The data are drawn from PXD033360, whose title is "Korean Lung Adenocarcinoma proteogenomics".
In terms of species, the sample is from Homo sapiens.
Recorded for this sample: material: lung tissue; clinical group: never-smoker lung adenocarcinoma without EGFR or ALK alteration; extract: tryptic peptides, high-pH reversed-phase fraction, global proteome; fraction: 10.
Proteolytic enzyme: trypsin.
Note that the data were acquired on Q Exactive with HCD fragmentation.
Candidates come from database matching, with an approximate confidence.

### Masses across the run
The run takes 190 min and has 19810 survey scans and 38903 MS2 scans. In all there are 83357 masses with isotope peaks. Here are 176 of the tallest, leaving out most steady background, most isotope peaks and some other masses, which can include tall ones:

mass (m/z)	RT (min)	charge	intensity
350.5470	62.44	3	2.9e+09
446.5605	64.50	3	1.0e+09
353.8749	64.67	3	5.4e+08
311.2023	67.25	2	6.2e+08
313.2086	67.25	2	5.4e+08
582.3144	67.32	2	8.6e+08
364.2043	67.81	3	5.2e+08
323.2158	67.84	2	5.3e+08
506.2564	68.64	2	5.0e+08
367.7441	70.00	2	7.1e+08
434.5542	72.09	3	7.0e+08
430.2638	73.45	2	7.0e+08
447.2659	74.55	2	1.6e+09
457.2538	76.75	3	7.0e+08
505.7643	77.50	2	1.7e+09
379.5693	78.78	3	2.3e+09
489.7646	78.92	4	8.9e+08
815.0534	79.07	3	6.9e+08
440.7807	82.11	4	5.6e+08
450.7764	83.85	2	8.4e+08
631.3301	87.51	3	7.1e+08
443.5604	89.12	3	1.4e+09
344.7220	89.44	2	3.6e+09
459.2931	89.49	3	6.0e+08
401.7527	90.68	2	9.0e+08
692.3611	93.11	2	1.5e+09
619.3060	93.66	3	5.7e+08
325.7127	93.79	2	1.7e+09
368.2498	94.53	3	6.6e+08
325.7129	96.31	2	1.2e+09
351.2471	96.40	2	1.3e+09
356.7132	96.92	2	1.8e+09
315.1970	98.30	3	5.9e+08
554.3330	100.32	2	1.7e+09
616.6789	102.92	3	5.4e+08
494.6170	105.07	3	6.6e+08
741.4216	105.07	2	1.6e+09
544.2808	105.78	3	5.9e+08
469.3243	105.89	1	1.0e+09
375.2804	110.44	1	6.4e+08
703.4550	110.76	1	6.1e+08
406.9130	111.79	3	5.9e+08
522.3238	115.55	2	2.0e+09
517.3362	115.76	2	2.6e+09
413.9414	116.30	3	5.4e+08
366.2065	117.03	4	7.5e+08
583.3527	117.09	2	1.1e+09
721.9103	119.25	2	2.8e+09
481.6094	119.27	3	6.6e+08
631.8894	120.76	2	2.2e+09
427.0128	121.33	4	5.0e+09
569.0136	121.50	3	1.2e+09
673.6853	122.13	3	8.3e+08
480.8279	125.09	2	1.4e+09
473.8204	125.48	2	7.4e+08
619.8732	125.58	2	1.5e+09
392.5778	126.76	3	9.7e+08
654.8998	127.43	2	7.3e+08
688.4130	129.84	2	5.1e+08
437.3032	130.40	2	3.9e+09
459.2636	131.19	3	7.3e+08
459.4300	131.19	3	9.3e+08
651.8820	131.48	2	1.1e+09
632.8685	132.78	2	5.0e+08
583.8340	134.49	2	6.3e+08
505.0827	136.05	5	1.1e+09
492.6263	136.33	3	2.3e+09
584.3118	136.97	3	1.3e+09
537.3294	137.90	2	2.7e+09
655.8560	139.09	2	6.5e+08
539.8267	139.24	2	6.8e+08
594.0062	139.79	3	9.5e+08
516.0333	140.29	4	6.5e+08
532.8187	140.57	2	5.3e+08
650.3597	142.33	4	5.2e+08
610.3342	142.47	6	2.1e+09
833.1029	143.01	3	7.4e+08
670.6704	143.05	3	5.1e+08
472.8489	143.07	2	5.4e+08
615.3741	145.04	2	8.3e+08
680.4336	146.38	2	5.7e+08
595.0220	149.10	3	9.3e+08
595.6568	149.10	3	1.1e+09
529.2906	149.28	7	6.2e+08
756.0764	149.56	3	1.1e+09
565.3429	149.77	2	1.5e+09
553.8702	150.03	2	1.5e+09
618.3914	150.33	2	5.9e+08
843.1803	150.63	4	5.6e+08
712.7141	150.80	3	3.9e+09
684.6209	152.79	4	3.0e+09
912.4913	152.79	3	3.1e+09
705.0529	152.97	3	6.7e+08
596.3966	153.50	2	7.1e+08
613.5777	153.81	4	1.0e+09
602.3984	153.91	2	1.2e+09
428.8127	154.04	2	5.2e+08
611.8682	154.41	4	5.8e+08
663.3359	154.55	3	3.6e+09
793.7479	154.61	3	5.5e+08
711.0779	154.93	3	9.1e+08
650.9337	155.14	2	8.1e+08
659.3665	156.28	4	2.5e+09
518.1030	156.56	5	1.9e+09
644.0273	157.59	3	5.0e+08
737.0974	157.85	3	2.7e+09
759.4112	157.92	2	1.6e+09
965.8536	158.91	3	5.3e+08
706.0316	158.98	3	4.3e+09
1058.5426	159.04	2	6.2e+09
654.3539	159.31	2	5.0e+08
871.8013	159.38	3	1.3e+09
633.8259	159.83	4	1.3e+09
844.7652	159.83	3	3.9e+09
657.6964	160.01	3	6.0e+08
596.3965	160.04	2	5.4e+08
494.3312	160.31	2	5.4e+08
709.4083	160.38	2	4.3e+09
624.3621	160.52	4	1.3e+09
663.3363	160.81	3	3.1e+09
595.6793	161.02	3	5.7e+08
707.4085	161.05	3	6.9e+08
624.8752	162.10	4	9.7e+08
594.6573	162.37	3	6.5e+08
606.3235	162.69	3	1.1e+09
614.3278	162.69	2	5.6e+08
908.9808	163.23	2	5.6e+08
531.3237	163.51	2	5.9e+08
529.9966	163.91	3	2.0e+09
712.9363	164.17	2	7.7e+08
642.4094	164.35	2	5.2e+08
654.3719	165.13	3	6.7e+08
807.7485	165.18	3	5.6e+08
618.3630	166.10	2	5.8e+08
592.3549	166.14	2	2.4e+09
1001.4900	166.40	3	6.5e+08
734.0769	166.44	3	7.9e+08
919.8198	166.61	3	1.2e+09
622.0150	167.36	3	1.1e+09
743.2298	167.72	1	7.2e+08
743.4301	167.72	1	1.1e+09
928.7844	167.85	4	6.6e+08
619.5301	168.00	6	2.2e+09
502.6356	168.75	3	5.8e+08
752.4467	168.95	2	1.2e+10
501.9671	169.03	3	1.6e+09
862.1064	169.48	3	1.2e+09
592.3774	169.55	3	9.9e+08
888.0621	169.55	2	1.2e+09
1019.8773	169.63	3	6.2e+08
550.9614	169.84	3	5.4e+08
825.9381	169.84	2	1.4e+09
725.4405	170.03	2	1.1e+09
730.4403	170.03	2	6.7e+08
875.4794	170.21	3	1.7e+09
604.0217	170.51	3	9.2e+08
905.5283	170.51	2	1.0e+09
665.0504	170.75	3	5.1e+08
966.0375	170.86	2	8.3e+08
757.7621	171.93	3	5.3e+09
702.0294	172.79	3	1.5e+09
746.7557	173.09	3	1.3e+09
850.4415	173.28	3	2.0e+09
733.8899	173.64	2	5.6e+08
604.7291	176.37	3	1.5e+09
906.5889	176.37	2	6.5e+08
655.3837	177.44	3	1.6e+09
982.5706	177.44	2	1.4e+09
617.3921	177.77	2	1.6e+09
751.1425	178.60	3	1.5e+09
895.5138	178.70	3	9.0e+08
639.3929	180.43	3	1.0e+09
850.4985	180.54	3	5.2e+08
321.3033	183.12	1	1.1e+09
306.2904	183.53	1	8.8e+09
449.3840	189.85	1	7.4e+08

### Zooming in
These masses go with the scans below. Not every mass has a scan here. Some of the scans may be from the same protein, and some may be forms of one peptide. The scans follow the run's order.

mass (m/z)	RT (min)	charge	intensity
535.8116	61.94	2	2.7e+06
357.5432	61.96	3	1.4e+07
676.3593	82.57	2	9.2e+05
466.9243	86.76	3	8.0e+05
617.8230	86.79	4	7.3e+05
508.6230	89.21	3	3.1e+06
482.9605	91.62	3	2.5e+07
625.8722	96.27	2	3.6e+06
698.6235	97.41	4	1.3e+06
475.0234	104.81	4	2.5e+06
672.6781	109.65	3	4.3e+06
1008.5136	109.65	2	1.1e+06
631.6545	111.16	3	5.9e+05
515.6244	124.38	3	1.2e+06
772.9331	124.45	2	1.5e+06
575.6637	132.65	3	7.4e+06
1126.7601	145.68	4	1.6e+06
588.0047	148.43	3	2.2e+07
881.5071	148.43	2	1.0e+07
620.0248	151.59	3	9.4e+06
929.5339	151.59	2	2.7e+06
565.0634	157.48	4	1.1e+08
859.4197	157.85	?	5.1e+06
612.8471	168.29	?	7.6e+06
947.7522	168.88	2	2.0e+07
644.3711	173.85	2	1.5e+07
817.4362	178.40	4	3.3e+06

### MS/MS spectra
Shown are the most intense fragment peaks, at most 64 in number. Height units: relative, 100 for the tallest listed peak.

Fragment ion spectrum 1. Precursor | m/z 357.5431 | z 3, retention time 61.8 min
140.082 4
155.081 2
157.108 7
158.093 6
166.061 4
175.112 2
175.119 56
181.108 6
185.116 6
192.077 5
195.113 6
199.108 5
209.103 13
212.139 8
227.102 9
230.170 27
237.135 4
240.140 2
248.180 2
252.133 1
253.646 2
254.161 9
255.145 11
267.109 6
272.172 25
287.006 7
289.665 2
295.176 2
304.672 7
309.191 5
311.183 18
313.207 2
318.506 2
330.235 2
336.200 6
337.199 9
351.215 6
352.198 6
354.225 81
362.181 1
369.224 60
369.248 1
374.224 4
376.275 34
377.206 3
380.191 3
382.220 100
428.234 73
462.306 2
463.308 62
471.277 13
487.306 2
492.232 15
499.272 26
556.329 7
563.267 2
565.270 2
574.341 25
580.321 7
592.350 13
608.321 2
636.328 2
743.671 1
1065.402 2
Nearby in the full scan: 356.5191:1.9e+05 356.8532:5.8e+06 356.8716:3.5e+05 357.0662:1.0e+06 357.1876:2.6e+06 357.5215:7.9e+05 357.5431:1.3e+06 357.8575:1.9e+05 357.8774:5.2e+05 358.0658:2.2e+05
Candidates:
  RPGAPESK(tmt)	confident
Protein: HLA class II histocompatibility antigen gamma chain (CD74, P04233)
What each peak is: 376.275 y1 | 463.308 y2 | 592.350 y3 | 254.161 b2 | 311.183 b3 | 382.220 b4 | 240.140 b5^2+ | 608.321 b6 | 574.341 y3-18 | 336.200 y4-18^2+ | 237.135 b2-17 | 354.225 a4 | 580.321 a6 | 230.170 tag ion

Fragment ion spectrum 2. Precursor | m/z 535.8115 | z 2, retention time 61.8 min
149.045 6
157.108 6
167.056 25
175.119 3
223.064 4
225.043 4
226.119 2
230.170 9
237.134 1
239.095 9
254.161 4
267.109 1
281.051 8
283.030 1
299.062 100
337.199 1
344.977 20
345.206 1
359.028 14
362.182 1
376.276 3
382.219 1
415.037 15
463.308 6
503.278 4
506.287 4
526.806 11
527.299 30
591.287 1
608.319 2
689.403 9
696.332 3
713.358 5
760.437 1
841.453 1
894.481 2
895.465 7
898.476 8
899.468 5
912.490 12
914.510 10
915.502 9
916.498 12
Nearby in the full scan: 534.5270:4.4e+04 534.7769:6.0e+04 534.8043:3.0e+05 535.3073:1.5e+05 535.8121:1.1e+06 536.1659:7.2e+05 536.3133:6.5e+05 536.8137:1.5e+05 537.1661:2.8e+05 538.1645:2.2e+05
Same neutral mass as scan 1, at another charge and at about the same time. Recurring here: that scan's b2, b4, b6, y1 and y2.
Candidates:
  RPGAPESK(tmt)	fairly confident
Protein: HLA class II histocompatibility antigen gamma chain (CD74, P04233)
What each peak is: 376.276 y1 | 463.308 y2 | 689.403 y4 | 345.206 y4^2+ | 760.437 y5 | 914.510 y7 | 254.161 b2 | 382.219 b4 | 608.319 b6 | 237.134 b2-17 | 591.287 b6-17 | 526.806 p-18^2+ | 527.299 p-17^2+ | 226.119 int(PGA) | 230.170 tag ion

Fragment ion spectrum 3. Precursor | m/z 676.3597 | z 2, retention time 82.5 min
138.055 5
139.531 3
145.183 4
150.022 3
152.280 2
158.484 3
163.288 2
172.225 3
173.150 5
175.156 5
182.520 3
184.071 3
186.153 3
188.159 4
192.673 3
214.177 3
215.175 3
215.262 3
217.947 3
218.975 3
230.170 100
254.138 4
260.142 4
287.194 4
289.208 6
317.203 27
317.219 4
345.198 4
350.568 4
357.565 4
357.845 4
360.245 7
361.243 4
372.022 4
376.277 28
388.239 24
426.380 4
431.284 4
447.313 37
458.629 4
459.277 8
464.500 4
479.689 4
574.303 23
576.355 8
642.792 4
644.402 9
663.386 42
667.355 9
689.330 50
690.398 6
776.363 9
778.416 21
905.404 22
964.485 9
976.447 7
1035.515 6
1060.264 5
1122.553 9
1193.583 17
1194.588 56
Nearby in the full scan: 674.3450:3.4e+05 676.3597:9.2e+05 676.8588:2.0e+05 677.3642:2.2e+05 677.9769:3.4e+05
Candidates:
  (tmt)-SAADDSEAK(tmt)	confident
Protein: Nucleoprotein TPR (TPR, P12270)
What each peak is: 376.277 y1 | 447.313 y2 | 576.355 y3 | 663.386 y4 | 778.416 y5 | 964.485 y7 | 1035.515 y8 | 317.203 b1 | 388.239 b2 | 459.277 b3 | 574.303 b4 | 689.330 b5 | 776.363 b6 | 905.404 b7 | 976.447 b8 | 289.208 a1 | 360.245 a2 | 431.284 a3 | 667.355 p-18^2+ | 230.170 tag ion

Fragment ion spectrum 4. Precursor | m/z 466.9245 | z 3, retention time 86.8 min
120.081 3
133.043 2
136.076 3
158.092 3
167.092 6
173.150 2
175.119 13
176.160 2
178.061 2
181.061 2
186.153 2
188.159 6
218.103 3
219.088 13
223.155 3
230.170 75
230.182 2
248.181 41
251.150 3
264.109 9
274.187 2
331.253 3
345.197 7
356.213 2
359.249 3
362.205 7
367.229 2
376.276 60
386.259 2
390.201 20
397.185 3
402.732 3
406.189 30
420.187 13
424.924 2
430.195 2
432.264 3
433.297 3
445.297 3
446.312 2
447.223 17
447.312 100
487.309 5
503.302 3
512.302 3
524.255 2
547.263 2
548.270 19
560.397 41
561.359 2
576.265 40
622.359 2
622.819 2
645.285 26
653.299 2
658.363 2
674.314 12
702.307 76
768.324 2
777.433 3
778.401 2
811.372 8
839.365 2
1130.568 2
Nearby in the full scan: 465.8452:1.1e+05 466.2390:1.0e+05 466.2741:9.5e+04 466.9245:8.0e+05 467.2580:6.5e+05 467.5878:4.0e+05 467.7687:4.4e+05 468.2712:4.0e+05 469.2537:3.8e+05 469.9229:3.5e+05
Candidates:
  (tmt)-C(cam)GES(-h2o)GHLAK(tmt)	fairly confident
Protein: CCHC-type zinc finger nucleic acid binding protein (CNBP, P62633)
What each peak is: 376.276 y1 | 447.312 y2 | 560.397 y3 | 390.201 b1 | 447.223 b2 | 576.265 b3 | 645.285 b4 | 702.307 b5 | 839.365 b6 | 420.187 b6^2+ | 359.249 y1-17 | 362.205 a1 | 548.270 a3 | 674.314 a5 | 811.372 a6 | 223.155 int(HL-28) | 251.150 int(HL) | 264.109 int(S(-h2o)GH) | 133.043 immonium C(cam) | 230.170 tag ion

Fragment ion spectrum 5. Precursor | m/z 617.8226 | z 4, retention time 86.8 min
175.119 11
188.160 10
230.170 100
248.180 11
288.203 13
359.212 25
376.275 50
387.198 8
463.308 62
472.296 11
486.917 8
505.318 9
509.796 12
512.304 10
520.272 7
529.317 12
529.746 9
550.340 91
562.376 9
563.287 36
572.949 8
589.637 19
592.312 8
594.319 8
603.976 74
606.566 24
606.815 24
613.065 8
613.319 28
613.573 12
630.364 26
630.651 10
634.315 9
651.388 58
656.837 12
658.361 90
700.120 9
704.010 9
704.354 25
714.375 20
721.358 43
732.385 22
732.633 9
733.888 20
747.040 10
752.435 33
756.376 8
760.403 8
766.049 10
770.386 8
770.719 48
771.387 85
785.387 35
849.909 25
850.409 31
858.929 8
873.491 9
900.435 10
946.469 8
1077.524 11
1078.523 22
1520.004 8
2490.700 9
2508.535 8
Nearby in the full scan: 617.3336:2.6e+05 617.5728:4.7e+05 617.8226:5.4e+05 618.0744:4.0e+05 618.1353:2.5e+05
Candidates:
  (tmt)-ELGETREREEQETTSSK(tmt) as its M+1 isotope	confident
Protein: Nucleoprotein TPR (TPR, P12270)
What each peak is: 376.275 y1 | 463.308 y2 | 550.340 y3 | 651.388 y4 | 752.435 y5 | 634.315 y9^2+ | 603.976 y13^3+ | 359.212 b1 | 472.296 b2 | 529.317 b3 | 658.361 b4 | 486.917 b10^3+ | 592.312 b8-17^2+ | 656.837 b9-17^2+ | 721.358 b10-17^2+ | 785.387 b11-17^2+ | 849.909 b12-17^2+ | 900.435 b13-17^2+ | 630.364 a4 | 613.065 p-18^4+ | 613.319 p-17^4+ | 387.198 int(ETR) | 230.170 tag ion | 613.573 p-17^4+ isotope | 850.409 b12-17^2+ isotope

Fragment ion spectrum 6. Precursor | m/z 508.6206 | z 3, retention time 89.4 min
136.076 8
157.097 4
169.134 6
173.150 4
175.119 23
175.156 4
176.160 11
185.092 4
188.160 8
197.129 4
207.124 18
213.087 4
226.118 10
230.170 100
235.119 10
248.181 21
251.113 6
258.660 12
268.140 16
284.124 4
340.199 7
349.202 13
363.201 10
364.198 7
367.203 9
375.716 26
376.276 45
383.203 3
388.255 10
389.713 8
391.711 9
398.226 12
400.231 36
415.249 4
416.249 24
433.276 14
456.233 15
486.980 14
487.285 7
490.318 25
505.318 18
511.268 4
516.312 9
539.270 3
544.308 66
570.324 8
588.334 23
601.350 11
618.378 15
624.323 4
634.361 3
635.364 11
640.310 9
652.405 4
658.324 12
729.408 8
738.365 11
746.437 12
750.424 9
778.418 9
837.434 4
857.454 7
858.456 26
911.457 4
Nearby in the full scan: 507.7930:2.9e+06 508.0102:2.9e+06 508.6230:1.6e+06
Candidates:
  (tmt)-WQPHQQNK(tmt)	confident
Protein: Myelin regulatory factor (MYRF, Q9Y2G1)
What each peak is: 376.276 y1 | 490.318 y2 | 618.378 y3 | 746.437 y4 | 416.249 b1 | 544.308 b2 | 778.418 b4 | 389.713 b4^2+ | 601.350 y3-17 | 729.408 y4-17 | 388.255 a1 | 516.312 a2 | 750.424 a4 | 230.170 tag ion

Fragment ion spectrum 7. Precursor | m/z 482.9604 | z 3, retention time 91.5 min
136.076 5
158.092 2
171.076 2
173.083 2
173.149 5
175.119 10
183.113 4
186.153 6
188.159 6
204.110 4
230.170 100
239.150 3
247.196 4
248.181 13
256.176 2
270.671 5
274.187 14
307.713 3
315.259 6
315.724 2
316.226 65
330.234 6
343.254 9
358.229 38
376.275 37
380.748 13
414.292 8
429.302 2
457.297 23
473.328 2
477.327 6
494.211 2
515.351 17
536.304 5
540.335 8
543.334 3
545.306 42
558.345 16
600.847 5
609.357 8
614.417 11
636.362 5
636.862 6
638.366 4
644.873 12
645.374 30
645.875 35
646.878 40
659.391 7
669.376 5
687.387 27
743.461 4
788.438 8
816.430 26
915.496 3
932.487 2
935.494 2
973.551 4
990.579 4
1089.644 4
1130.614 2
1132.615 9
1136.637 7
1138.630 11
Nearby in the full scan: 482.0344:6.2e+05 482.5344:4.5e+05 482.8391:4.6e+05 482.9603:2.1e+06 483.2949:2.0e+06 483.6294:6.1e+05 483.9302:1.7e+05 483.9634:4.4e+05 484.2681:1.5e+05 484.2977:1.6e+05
Candidates:
  (tmt)-QVTEEVRK(tmt)	confident
Protein: Nucleoprotein TPR (TPR, P12270)
What each peak is: 376.275 y1 | 316.226 y3^2+ | 380.748 y4^2+ | 990.579 y6 | 1089.644 y7 | 358.229 b1 | 457.297 b2 | 558.345 b3 | 687.387 b4 | 816.430 b5 | 915.496 b6 | 536.304 b7^2+ | 515.351 y2-17 | 614.417 y3-17 | 307.713 y3-17^2+ | 743.461 y4-17 | 973.551 y6-17 | 540.335 b3-18 | 669.376 b4-18 | 330.234 a1 | 429.302 a2 | 659.391 a4 | 788.438 a5 | 256.176 int(VR) | 230.170 tag ion

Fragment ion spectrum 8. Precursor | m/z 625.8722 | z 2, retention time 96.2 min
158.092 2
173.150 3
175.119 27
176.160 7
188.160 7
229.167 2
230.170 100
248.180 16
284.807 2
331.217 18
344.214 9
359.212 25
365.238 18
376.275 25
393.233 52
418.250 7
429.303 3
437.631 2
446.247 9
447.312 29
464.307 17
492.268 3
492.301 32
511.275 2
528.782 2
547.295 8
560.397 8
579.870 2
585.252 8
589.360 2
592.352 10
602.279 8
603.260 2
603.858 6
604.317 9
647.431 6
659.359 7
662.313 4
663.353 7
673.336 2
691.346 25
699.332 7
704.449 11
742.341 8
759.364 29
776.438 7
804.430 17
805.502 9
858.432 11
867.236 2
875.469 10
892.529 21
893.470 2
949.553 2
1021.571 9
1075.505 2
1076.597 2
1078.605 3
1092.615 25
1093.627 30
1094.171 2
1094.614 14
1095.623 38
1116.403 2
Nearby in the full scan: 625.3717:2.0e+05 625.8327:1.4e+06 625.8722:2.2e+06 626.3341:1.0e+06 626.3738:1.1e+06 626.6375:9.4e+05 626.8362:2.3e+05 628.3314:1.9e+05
Candidates:
  (tmt)-ESTGSIAK(tmt)	confident
Protein: Fructose-bisphosphate aldolase A (ALDOA, P04075)
What each peak is: 376.275 y1 | 447.312 y2 | 560.397 y3 | 647.431 y4 | 704.449 y5 | 805.502 y6 | 892.529 y7 | 359.212 b1 | 446.247 b2 | 547.295 b3 | 604.317 b4 | 691.346 b5 | 804.430 b6 | 875.469 b7 | 429.303 y2-18 | 344.214 y5-17^2+ | 673.336 b5-18 | 331.217 a1 | 418.250 a2 | 663.353 a5 | 776.438 a6 | 230.170 tag ion

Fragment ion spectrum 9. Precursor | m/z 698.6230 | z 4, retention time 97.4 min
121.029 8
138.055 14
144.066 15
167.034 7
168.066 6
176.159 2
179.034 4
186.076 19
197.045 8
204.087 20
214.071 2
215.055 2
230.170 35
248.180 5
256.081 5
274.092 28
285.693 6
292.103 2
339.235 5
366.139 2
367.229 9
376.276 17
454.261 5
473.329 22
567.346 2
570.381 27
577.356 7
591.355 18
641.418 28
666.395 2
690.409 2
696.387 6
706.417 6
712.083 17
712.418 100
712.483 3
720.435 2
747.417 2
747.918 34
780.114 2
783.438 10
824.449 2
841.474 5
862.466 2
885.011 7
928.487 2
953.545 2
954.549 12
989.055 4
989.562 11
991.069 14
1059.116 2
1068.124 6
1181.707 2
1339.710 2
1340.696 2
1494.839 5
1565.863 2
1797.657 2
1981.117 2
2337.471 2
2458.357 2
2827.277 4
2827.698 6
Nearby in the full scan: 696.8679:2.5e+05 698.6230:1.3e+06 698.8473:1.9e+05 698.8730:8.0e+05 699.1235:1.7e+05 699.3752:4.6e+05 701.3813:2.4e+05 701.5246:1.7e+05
Candidates:
  (tmt)-HSLEQK(tmt)PTDAPPK(tmt) + O-linked sugar of composition HexNAc1Hex1NeuAc1 (+656.228 Da) (site open)	fairly confident
Protein: HLA class II histocompatibility antigen gamma chain (CD74, P04233)
What each peak is: 376.276 y1 | 473.329 y2 | 570.381 y3 | 285.693 y3^2+ | 641.418 y4 | 954.549 y7 | 720.435 y9^2+ | 885.011 y12^2+ | 367.229 b1 | 454.261 b2 | 567.346 b3 | 696.387 b4 | 824.449 b5 | 1181.707 b6 | 591.355 b6^2+ | 690.409 b8^2+ | 1494.839 b9 | 747.918 b9^2+ | 1565.863 b10 | 783.438 b10^2+ | 339.235 a1 | 138.055 HexNAc fragment oxonium | 144.066 HexNAc fragment oxonium | 168.066 HexNAc-2H2O oxonium | 186.076 HexNAc-H2O oxonium | 204.087 HexNAc oxonium | 274.092 NeuAc-H2O oxonium | 292.103 NeuAc oxonium | 366.139 HexHexNAc oxonium | 712.418 Y0^3+ | 780.114 Y1^3+ | 1068.124 Y0^2+ | 230.170 tag ion

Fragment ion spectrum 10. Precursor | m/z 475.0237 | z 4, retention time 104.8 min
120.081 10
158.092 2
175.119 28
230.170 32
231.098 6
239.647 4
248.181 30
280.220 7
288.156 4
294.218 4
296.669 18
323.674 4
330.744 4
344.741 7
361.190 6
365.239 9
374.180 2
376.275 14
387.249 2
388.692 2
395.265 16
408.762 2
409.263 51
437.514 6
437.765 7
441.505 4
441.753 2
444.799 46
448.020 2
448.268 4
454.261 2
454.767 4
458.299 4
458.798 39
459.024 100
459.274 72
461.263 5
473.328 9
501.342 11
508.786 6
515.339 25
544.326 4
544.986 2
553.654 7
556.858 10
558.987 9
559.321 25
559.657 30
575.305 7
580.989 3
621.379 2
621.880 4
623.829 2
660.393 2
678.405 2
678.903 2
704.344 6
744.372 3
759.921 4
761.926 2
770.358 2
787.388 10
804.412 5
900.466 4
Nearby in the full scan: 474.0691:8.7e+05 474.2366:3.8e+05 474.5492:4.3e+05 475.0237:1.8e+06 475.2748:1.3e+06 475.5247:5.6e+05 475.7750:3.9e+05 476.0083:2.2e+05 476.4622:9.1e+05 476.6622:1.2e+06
Candidates:
  (tmt)-K(tmt)TEVLM(ox)ENFRR	confident
Protein: RuvB-like 1 (RUVBL1, Q9Y265)
What each peak is: 175.119 y1 | 239.647 y3^2+ | 296.669 y4^2+ | 361.190 y5^2+ | 294.218 b1^2+ | 344.741 b2^2+ | 409.263 b3^2+ | 458.798 b4^2+ | 515.339 b5^2+ | 158.092 y1-17 | 461.263 y3-17 | 575.305 y4-17 | 288.156 y4-17^2+ | 704.344 y5-17 | 804.412 y6-64 | 459.024 p-64^4+ | 120.081 immonium F | 230.170 tag ion | 459.274 p-64^4+ isotope

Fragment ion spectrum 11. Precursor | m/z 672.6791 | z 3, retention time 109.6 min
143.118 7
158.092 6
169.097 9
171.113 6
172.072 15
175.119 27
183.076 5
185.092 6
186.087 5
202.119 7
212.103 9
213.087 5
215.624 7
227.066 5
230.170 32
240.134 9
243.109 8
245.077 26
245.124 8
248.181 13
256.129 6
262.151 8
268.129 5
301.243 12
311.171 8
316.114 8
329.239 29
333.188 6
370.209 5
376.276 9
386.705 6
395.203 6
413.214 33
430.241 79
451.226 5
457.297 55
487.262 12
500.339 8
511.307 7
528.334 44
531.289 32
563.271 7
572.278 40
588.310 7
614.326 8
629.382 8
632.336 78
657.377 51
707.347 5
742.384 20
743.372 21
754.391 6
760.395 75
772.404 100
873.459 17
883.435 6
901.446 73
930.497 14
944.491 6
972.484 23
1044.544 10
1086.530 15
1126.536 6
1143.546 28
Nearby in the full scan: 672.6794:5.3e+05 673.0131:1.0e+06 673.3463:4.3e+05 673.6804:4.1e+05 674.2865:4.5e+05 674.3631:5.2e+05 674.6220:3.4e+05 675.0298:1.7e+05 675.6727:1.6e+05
Candidates:
  (tmt)-VQAEDEANGLQTTPASR	confident
Protein: CAP-Gly domain-containing linker protein 1 (CLIP1, P30622)
What each peak is: 175.119 y1 | 262.151 y2 | 333.188 y3 | 430.241 y4 | 215.624 y4^2+ | 531.289 y5 | 632.336 y6 | 760.395 y7 | 930.497 y9 | 1044.544 y10 | 563.271 y16^3+ | 329.239 b1 | 457.297 b2 | 528.334 b3 | 657.377 b4 | 772.404 b5 | 901.446 b6 | 972.484 b7 | 1086.530 b8 | 1143.546 b9 | 158.092 y1-17 | 245.124 y2-17 | 413.214 y4-17 | 614.326 y6-18 | 742.384 y7-18 | 743.372 y7-17 | 511.307 b3-17 | 754.391 b5-18 | 883.435 b6-18 | 301.243 a1 | 500.339 a3 | 629.382 a4 | 944.491 a7 | 143.118 int(GL-28) | 169.097 int(PA) | 171.113 int(GL) | 172.072 int(NG) | 186.087 int(AN) | 227.066 int(ED-18) | 243.109 int(ANG) | 245.077 int(ED) | 256.129 int(PAS) | 316.114 int(AED) | 230.170 tag ion

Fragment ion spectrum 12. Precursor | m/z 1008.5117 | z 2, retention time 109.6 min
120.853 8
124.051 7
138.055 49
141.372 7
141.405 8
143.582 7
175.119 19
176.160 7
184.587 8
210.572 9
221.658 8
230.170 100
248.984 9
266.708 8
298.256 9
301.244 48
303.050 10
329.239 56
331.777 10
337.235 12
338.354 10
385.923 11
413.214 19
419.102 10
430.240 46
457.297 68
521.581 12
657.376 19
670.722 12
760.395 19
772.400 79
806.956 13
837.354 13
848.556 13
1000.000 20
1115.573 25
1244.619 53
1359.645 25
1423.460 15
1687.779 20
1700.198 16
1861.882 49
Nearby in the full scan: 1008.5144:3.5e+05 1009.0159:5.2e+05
The same neutral mass as scan 11, in a different charge state and at about the same time. Shared peaks include scan 11's b1, b2, b4, b5, y1, y4 and y7.
Candidates:
  (tmt)-VQAEDEANGLQTTPASR	confident
Protein: CAP-Gly domain-containing linker protein 1 (CLIP1, P30622)
What each peak is: 175.119 y1 | 430.240 y4 | 760.395 y7 | 1115.573 y11 | 1244.619 y12 | 1359.645 y13 | 1687.779 y16 | 329.239 b1 | 457.297 b2 | 657.376 b4 | 772.400 b5 | 413.214 y4-17 | 301.244 a1 | 1000.000 p-17^2+ | 230.170 tag ion

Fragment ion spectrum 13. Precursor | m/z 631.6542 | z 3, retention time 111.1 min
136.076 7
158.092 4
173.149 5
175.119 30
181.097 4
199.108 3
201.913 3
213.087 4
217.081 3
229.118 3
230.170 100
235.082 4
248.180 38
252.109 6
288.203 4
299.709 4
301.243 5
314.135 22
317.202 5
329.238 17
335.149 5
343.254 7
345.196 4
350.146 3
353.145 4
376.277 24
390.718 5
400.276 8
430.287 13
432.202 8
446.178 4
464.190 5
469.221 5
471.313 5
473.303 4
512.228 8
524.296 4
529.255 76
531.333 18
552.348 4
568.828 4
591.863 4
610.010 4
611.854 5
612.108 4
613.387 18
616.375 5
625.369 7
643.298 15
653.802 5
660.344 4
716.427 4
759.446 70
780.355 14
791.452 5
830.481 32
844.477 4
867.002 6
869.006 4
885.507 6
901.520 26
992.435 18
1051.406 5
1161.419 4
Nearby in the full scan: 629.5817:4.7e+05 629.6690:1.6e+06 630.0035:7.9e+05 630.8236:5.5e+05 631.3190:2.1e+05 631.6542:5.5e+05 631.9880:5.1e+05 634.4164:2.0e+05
Candidates:
  (tmt)-SLTLDAAPDHNPPC(cam)R	confident
Protein: Next to BRCA1 gene 1 protein (NBR1, Q14596)
What each peak is: 175.119 y1 | 335.149 y2 | 432.202 y3 | 529.255 y4 | 643.298 y5 | 780.355 y6 | 992.435 y8 | 317.202 b1 | 430.287 b2 | 531.333 b3 | 759.446 b5 | 830.481 b6 | 901.520 b7 | 158.092 y1-17 | 512.228 y4-17 | 213.087 int(PD) | 229.118 int(LD) | 252.109 int(HN) | 350.146 int(PDH) | 464.190 int(PDHN) | 230.170 tag ion

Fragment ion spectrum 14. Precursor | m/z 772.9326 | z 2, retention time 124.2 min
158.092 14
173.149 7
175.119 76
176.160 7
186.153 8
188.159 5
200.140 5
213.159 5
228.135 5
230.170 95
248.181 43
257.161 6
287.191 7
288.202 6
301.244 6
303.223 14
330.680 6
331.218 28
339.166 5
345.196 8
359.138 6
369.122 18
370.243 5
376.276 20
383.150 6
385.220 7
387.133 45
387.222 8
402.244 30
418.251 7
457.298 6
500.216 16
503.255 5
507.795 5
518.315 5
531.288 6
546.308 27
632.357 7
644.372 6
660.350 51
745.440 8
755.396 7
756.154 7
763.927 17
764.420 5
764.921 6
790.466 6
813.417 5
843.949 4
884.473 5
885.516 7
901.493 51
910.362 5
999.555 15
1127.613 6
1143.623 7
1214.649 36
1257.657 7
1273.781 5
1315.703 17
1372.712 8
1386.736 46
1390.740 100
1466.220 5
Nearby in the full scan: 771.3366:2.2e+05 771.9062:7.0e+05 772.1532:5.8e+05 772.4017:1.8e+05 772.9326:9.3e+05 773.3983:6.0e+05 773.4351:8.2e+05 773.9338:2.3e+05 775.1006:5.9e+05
Candidates:
  (tmt)-TSQNLQLENLR	confident
Protein: HLA class II histocompatibility antigen gamma chain (CD74, P04233)
What each peak is: 175.119 y1 | 288.202 y2 | 402.244 y3 | 531.288 y4 | 644.372 y5 | 885.516 y7 | 999.555 y8 | 1127.613 y9 | 1214.649 y10 | 331.218 b1 | 418.251 b2 | 546.308 b3 | 660.350 b4 | 901.493 b6 | 1143.623 b8 | 1257.657 b9 | 158.092 y1-17 | 385.220 y3-17 | 884.473 b6-17 | 303.223 a1 | 518.315 a3 | 632.357 a4 | 763.927 p-18^2+ | 764.420 p-17^2+ | 200.140 int(NL-28) | 228.135 int(NL) | 230.170 tag ion | 764.921 p-17^2+ isotope

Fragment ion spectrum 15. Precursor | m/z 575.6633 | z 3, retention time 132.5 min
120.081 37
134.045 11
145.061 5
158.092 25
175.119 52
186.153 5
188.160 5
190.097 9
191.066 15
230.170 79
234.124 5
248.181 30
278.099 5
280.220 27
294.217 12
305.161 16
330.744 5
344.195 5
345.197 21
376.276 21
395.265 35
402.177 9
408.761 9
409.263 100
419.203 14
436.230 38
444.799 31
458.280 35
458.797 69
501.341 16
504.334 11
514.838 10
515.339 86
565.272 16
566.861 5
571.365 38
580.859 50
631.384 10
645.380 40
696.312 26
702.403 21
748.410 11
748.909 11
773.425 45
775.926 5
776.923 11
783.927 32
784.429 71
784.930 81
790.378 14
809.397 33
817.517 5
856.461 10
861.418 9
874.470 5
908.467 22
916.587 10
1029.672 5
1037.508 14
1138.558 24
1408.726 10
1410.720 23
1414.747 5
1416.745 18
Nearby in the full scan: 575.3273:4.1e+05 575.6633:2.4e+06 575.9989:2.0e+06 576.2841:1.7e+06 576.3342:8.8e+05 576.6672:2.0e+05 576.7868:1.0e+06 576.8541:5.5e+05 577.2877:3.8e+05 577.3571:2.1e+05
Against scan 10, this peptide measures about 172.10 Da lighter. Shared peaks include scan 10's b1^2+, b3^2+, b4^2+, b5^2+ and y1.
Candidates:
  (tmt)-K(tmt)TEVLMENFR	confident
Protein: RuvB-like 1 (RUVBL1, Q9Y265)
What each peak is: 175.119 y1 | 436.230 y3 | 565.272 y4 | 696.312 y5 | 809.397 y6 | 908.467 y7 | 1037.508 y8 | 1138.558 y9 | 294.217 b1^2+ | 817.517 b3 | 409.263 b3^2+ | 916.587 b4 | 458.797 b4^2+ | 1029.672 b5 | 515.339 b5^2+ | 580.859 b6^2+ | 645.380 b7^2+ | 702.403 b8^2+ | 158.092 y1-17 | 305.161 y2-17 | 419.203 y3-17 | 120.081 immonium F | 230.170 tag ion

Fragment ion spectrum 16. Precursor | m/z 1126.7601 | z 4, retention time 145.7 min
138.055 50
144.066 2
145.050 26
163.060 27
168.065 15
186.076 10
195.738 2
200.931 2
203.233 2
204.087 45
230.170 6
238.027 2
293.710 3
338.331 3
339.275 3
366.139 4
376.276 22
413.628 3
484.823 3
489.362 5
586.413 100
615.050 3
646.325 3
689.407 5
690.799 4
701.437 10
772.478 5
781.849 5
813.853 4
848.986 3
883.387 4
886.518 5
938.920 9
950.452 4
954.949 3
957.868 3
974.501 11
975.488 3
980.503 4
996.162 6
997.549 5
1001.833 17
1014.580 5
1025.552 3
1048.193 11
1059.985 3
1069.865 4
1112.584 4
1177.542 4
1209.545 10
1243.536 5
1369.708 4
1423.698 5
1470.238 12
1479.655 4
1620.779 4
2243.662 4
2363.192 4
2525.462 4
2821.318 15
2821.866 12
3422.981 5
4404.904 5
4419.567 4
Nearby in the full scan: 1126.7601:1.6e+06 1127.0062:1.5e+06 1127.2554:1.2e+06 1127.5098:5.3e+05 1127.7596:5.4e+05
Candidates: not identified

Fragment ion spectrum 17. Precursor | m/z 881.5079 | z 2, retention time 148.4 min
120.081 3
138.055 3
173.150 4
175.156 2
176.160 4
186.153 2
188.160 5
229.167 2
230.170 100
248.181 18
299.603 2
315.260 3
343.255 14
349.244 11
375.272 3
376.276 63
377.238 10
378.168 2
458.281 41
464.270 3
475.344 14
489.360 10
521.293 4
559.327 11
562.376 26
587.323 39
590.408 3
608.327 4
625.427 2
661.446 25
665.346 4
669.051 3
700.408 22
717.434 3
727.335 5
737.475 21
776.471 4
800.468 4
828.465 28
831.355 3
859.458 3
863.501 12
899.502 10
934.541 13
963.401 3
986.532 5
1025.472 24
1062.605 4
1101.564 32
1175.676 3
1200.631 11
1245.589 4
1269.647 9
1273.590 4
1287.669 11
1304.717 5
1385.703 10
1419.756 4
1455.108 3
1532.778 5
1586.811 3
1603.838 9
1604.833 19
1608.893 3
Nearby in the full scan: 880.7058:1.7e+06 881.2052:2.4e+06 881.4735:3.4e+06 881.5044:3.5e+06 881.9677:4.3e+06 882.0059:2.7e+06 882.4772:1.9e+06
Candidates:
  (tmt)-LDELQASDVSVK(tmt)	fairly confident
Protein: Nucleoprotein TPR (TPR, P12270)
What each peak is: 376.276 y1 | 475.344 y2 | 562.376 y3 | 661.446 y4 | 776.471 y5 | 863.501 y6 | 934.541 y7 | 1062.605 y8 | 1175.676 y9 | 1304.717 y10 | 1419.756 y11 | 343.255 b1 | 458.281 b2 | 587.323 b3 | 700.408 b4 | 828.465 b5 | 899.502 b6 | 986.532 b7 | 1101.564 b8 | 1200.631 b9 | 1287.669 b10 | 1269.647 b10-18 | 315.260 a1 | 559.327 a3 | 800.468 a5 | 230.170 tag ion

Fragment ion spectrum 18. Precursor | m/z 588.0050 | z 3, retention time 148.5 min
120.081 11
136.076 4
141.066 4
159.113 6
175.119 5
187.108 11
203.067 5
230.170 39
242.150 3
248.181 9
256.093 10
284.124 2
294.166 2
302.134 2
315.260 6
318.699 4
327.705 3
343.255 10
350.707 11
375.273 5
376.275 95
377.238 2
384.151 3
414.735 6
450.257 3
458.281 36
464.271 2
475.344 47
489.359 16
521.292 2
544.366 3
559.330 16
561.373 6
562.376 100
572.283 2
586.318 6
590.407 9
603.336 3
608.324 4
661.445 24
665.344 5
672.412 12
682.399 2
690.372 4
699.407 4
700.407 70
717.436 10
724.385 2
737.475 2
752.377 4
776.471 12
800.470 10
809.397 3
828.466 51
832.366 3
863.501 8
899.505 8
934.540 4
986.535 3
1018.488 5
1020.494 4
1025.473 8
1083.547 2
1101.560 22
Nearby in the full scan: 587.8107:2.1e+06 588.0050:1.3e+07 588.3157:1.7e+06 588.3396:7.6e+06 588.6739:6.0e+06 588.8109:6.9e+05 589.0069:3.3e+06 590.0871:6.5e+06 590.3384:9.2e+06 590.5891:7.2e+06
The same neutral mass as scan 17, in a different charge state and at about the same time. Shared peaks include that scan's b8, y1, y2, y3, y4, y5, y6 and y7.
Candidates:
  (tmt)-LDELQASDVSVK(tmt)	confident
Protein: Nucleoprotein TPR (TPR, P12270)
What each peak is: 376.275 y1 | 475.344 y2 | 562.376 y3 | 661.445 y4 | 776.471 y5 | 863.501 y6 | 934.540 y7 | 343.255 b1 | 458.281 b2 | 700.407 b4 | 828.466 b5 | 899.505 b6 | 986.535 b7 | 1101.560 b8 | 544.366 y3-18 | 682.399 b4-18 | 1083.547 b8-18 | 315.260 a1 | 559.330 a3 | 672.412 a4 | 800.470 a5 | 159.113 int(VS-28) | 187.108 int(VS) | 203.067 int(SD) | 242.150 int(LQ) | 284.124 int(SDV-18) | 302.134 int(SDV) | 230.170 tag ion

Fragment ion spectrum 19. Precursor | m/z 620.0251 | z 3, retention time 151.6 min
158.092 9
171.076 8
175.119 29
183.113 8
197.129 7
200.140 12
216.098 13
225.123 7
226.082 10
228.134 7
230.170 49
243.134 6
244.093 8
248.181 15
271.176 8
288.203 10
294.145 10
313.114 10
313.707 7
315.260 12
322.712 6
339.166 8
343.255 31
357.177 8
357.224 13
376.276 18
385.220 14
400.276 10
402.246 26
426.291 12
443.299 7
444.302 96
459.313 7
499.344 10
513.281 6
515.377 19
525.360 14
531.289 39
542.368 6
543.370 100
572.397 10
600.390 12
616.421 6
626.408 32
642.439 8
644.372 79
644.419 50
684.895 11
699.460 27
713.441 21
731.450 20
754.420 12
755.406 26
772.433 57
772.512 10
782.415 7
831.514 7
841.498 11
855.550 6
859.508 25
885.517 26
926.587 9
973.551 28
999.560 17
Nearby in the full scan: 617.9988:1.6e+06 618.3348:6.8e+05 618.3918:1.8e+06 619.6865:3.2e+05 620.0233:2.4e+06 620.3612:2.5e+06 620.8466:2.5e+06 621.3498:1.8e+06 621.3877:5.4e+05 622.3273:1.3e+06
Relative to scan 14, the neutral mass is about 313.20 Da heavier. Recurring here: scan 14's y1, y2, y3, y4, y5, y7 and y8. Shifted by that mass: that scan's b1 to 644.419 (b4 here), b2 to 731.450 (b5 here), b3 to 859.508 (b6 here), b4 to 973.551 (b7 here).
Candidates:
  (tmt)-LTVTSQNLQLENLR	confident
Protein: HLA class II histocompatibility antigen gamma chain (CD74, P04233)
What each peak is: 175.119 y1 | 288.203 y2 | 402.246 y3 | 531.289 y4 | 644.372 y5 | 772.433 y6 | 885.517 y7 | 999.560 y8 | 343.255 b1 | 444.302 b2 | 543.370 b3 | 644.419 b4 | 731.450 b5 | 859.508 b6 | 973.551 b7 | 158.092 y1-17 | 271.176 y2-17 | 385.220 y3-17 | 513.281 y4-18 | 754.420 y6-18 | 755.406 y6-17 | 426.291 b2-18 | 525.360 b3-18 | 626.408 b4-18 | 713.441 b5-18 | 841.498 b6-18 | 315.260 a1 | 515.377 a3 | 616.421 a4 | 831.514 a6 | 200.140 int(NL-28) | 216.098 int(SQ) | 225.123 int(LE-18) | 226.082 int(EN-18) | 228.134 int(NL) | 243.134 int(LE) | 244.093 int(EN) | 339.166 int(LEN-18) | 357.177 int(LEN) | 230.170 tag ion

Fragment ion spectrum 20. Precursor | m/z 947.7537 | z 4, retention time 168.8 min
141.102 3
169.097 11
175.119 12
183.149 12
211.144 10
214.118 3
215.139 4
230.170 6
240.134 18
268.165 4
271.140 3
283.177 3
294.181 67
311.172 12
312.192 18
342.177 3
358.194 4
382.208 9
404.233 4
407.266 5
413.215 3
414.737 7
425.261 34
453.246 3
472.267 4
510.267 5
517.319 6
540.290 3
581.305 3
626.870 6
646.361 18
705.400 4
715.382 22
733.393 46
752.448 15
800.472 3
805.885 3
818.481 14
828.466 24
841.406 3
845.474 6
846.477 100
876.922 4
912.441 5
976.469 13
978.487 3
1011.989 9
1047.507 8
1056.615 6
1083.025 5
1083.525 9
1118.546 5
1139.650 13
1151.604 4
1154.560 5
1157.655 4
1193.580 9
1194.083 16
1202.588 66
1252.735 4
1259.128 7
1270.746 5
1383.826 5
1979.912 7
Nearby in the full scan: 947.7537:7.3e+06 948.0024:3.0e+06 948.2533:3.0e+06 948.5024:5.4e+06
Candidates:
  (tmt)-SSLESIPLTLLPAAAAAGAAAASGGEEGVGGAGGRDHLR as its M+1 isotope	confident
Protein: Exocyst complex component 8 (EXOC8, Q8IYI6)
What each peak is: 175.119 y1 | 425.261 y3 | 540.290 y4 | 1151.604 y12 | 805.885 y17^2+ | 841.406 y18^2+ | 876.922 y19^2+ | 912.441 y20^2+ | 976.469 y22^2+ | 1011.989 y23^2+ | 1047.507 y24^2+ | 1083.025 y25^2+ | 1118.546 y26^2+ | 1202.588 y28^2+ | 1259.128 y29^2+ | 404.233 b2 | 517.319 b3 | 646.361 b4 | 733.393 b5 | 846.477 b6 | 1056.615 b8 | 1157.655 b9 | 1270.746 b10 | 1383.826 b11 | 978.487 y10-17 | 1193.580 y28-18^2+ | 1194.083 y28-17^2+ | 715.382 b5-18 | 828.466 b6-18 | 1139.650 b9-18 | 1252.735 b10-18 | 705.400 a5 | 818.481 a6 | 141.102 int(PA-28) | 169.097 int(PA) | 183.149 int(IP-28) | 211.144 int(IP) | 214.118 int(AAA) | 215.139 int(LT) | 240.134 int(PAA) | 271.140 int(AAAG) | 294.181 int(PLT-18) | 311.172 int(PAAA) | 312.192 int(PLT) | 382.208 int(PAAAA) | 453.246 int(PAAAAA) | 230.170 tag ion | 1083.525 y25^2+ isotope

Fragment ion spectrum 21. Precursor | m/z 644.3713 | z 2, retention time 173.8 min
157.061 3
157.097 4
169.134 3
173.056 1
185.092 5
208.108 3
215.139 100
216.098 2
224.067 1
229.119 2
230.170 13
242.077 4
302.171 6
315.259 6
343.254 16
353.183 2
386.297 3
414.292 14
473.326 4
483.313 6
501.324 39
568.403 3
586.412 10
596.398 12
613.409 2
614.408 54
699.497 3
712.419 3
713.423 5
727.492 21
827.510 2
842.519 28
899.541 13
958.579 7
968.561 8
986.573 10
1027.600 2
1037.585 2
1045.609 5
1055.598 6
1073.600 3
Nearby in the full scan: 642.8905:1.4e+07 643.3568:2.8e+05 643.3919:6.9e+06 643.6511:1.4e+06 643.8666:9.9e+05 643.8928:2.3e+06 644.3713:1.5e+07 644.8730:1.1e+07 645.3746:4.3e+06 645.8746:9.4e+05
Candidates:
  (tmt)-LASLIDGSSPV	confident
Protein: Isoleucine--tRNA ligase, mitochondrial (IARS2, Q9NSE4)
What each peak is: 215.139 y2 | 302.171 y3 | 343.254 b1 | 414.292 b2 | 501.324 b3 | 614.408 b4 | 727.492 b5 | 842.519 b6 | 899.541 b7 | 986.573 b8 | 1073.600 b9 | 483.313 b3-18 | 596.398 b4-18 | 968.561 b8-18 | 1055.598 b9-18 | 315.259 a1 | 386.297 a2 | 473.326 a3 | 586.412 a4 | 699.497 a5 | 958.579 a8 | 1045.609 a9 | 157.097 int(SP-28) | 173.056 int(DG) | 185.092 int(SP) | 229.119 int(ID) | 230.170 tag ion

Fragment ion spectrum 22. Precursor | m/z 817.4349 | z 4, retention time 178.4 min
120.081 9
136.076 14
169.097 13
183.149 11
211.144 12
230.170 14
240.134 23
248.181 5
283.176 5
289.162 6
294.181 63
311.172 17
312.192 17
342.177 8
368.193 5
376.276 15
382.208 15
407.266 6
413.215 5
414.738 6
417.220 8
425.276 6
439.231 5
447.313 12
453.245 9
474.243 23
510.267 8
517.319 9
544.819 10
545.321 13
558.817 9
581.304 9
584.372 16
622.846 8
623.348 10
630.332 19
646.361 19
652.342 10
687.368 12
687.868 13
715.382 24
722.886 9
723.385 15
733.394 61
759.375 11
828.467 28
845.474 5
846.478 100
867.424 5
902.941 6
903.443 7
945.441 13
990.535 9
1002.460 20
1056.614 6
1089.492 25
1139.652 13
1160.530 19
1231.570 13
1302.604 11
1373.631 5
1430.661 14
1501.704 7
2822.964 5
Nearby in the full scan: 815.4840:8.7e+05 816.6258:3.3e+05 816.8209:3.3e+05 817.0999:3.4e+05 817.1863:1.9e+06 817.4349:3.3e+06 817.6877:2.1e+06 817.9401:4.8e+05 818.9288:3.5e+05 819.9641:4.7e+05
Candidates:
  (tmt)-SSLESIPLTLLPAAAAAGAAAASGGEEGVGGAGGR as its M+1 isotope	confident
Protein: Exocyst complex component 8 (EXOC8, Q8IYI6)
What each peak is: 289.162 y3 | 417.220 y5 | 474.243 y6 | 630.332 y8 | 759.375 y9 | 945.441 y11 | 1002.460 y12 | 1089.492 y13 | 1160.530 y14 | 1231.570 y15 | 1302.604 y16 | 1373.631 y17 | 1430.661 y18 | 1501.704 y19 | 517.319 b3 | 646.361 b4 | 733.394 b5 | 846.478 b6 | 1056.614 b8 | 715.382 b5-18 | 828.467 b6-18 | 1139.652 b9-18 | 169.097 int(PA) | 183.149 int(IP-28) | 211.144 int(IP) | 240.134 int(PAA) | 294.181 int(PLT-18) | 311.172 int(PAAA) | 312.192 int(PLT) | 382.208 int(PAAAA) | 425.276 int(IPLT) | 453.245 int(PAAAAA) | 230.170 tag ion

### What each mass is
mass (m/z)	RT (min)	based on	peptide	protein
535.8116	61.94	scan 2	RPGAPESK(tmt)	CD74
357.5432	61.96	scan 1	RPGAPESK(tmt)	CD74
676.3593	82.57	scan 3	(tmt)-SAADDSEAK(tmt)	TPR
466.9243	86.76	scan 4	(tmt)-C(cam)GES(-h2o)GHLAK(tmt)	CNBP
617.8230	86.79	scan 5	(tmt)-ELGETREREEQETTSSK(tmt) as its M+1 isotope	TPR
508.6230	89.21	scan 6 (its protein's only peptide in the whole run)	(tmt)-WQPHQQNK(tmt)	MYRF (rests on one peptide)
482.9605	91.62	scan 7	(tmt)-QVTEEVRK(tmt)	TPR
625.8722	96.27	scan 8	(tmt)-ESTGSIAK(tmt)	ALDOA
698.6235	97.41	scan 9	(tmt)-HSLEQK(tmt)PTDAPPK(tmt) with O-linked sugar of composition HexNAc1Hex1NeuAc1 (+656.228 Da) (unlocalised)	CD74
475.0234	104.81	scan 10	(tmt)-K(tmt)TEVLM(ox)ENFRR	RUVBL1
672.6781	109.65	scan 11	(tmt)-VQAEDEANGLQTTPASR	CLIP1
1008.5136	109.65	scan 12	(tmt)-VQAEDEANGLQTTPASR	CLIP1
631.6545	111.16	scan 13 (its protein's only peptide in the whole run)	(tmt)-SLTLDAAPDHNPPC(cam)R	NBR1 (rests on one peptide)
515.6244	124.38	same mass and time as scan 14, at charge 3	(tmt)-TSQNLQLENLR	CD74
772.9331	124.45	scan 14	(tmt)-TSQNLQLENLR	CD74
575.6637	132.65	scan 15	(tmt)-K(tmt)TEVLMENFR	RUVBL1
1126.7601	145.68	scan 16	unknown	-
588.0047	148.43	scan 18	(tmt)-LDELQASDVSVK(tmt)	TPR
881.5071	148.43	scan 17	(tmt)-LDELQASDVSVK(tmt)	TPR
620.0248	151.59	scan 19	(tmt)-LTVTSQNLQLENLR	CD74
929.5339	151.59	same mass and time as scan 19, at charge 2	(tmt)-LTVTSQNLQLENLR	CD74
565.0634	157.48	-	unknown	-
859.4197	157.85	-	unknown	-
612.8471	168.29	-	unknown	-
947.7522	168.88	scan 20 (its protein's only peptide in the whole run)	(tmt)-SSLESIPLTLLPAAAAAGAAAASGGEEGVGGAGGRDHLR as its M+1 isotope	EXOC8 (rests on one peptide)
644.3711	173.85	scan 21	(tmt)-LASLIDGSSPV	IARS2
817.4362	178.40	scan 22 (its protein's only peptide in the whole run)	(tmt)-SSLESIPLTLLPAAAAAGAAAASGGEEGVGGAGGR as its M+1 isotope	EXOC8 (rests on one peptide)

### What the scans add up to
- Scans 1, 2, 9, 14 and 19: 4 peptides of HLA class II histocompatibility antigen gamma chain (CD74, P04233). These scans cover residues 36-43, 81-94 and 196-208 of its 296 residues.
- Scans 3, 5, 7, 17 and 18: 4 peptides of Nucleoprotein TPR (TPR, P12270). These scans cover residues 166-177, 291-299, 559-575 and 981-988 of its 2363 residues.
- Scans 10 and 15: 2 peptides of RuvB-like 1 (RUVBL1, Q9Y265). These scans cover residues 108-118 of its 456 residues.
- Scans 20 and 22: 2 peptides of Exocyst complex component 8 (EXOC8, Q8IYI6). These scans cover residues 96-134 of its 725 residues.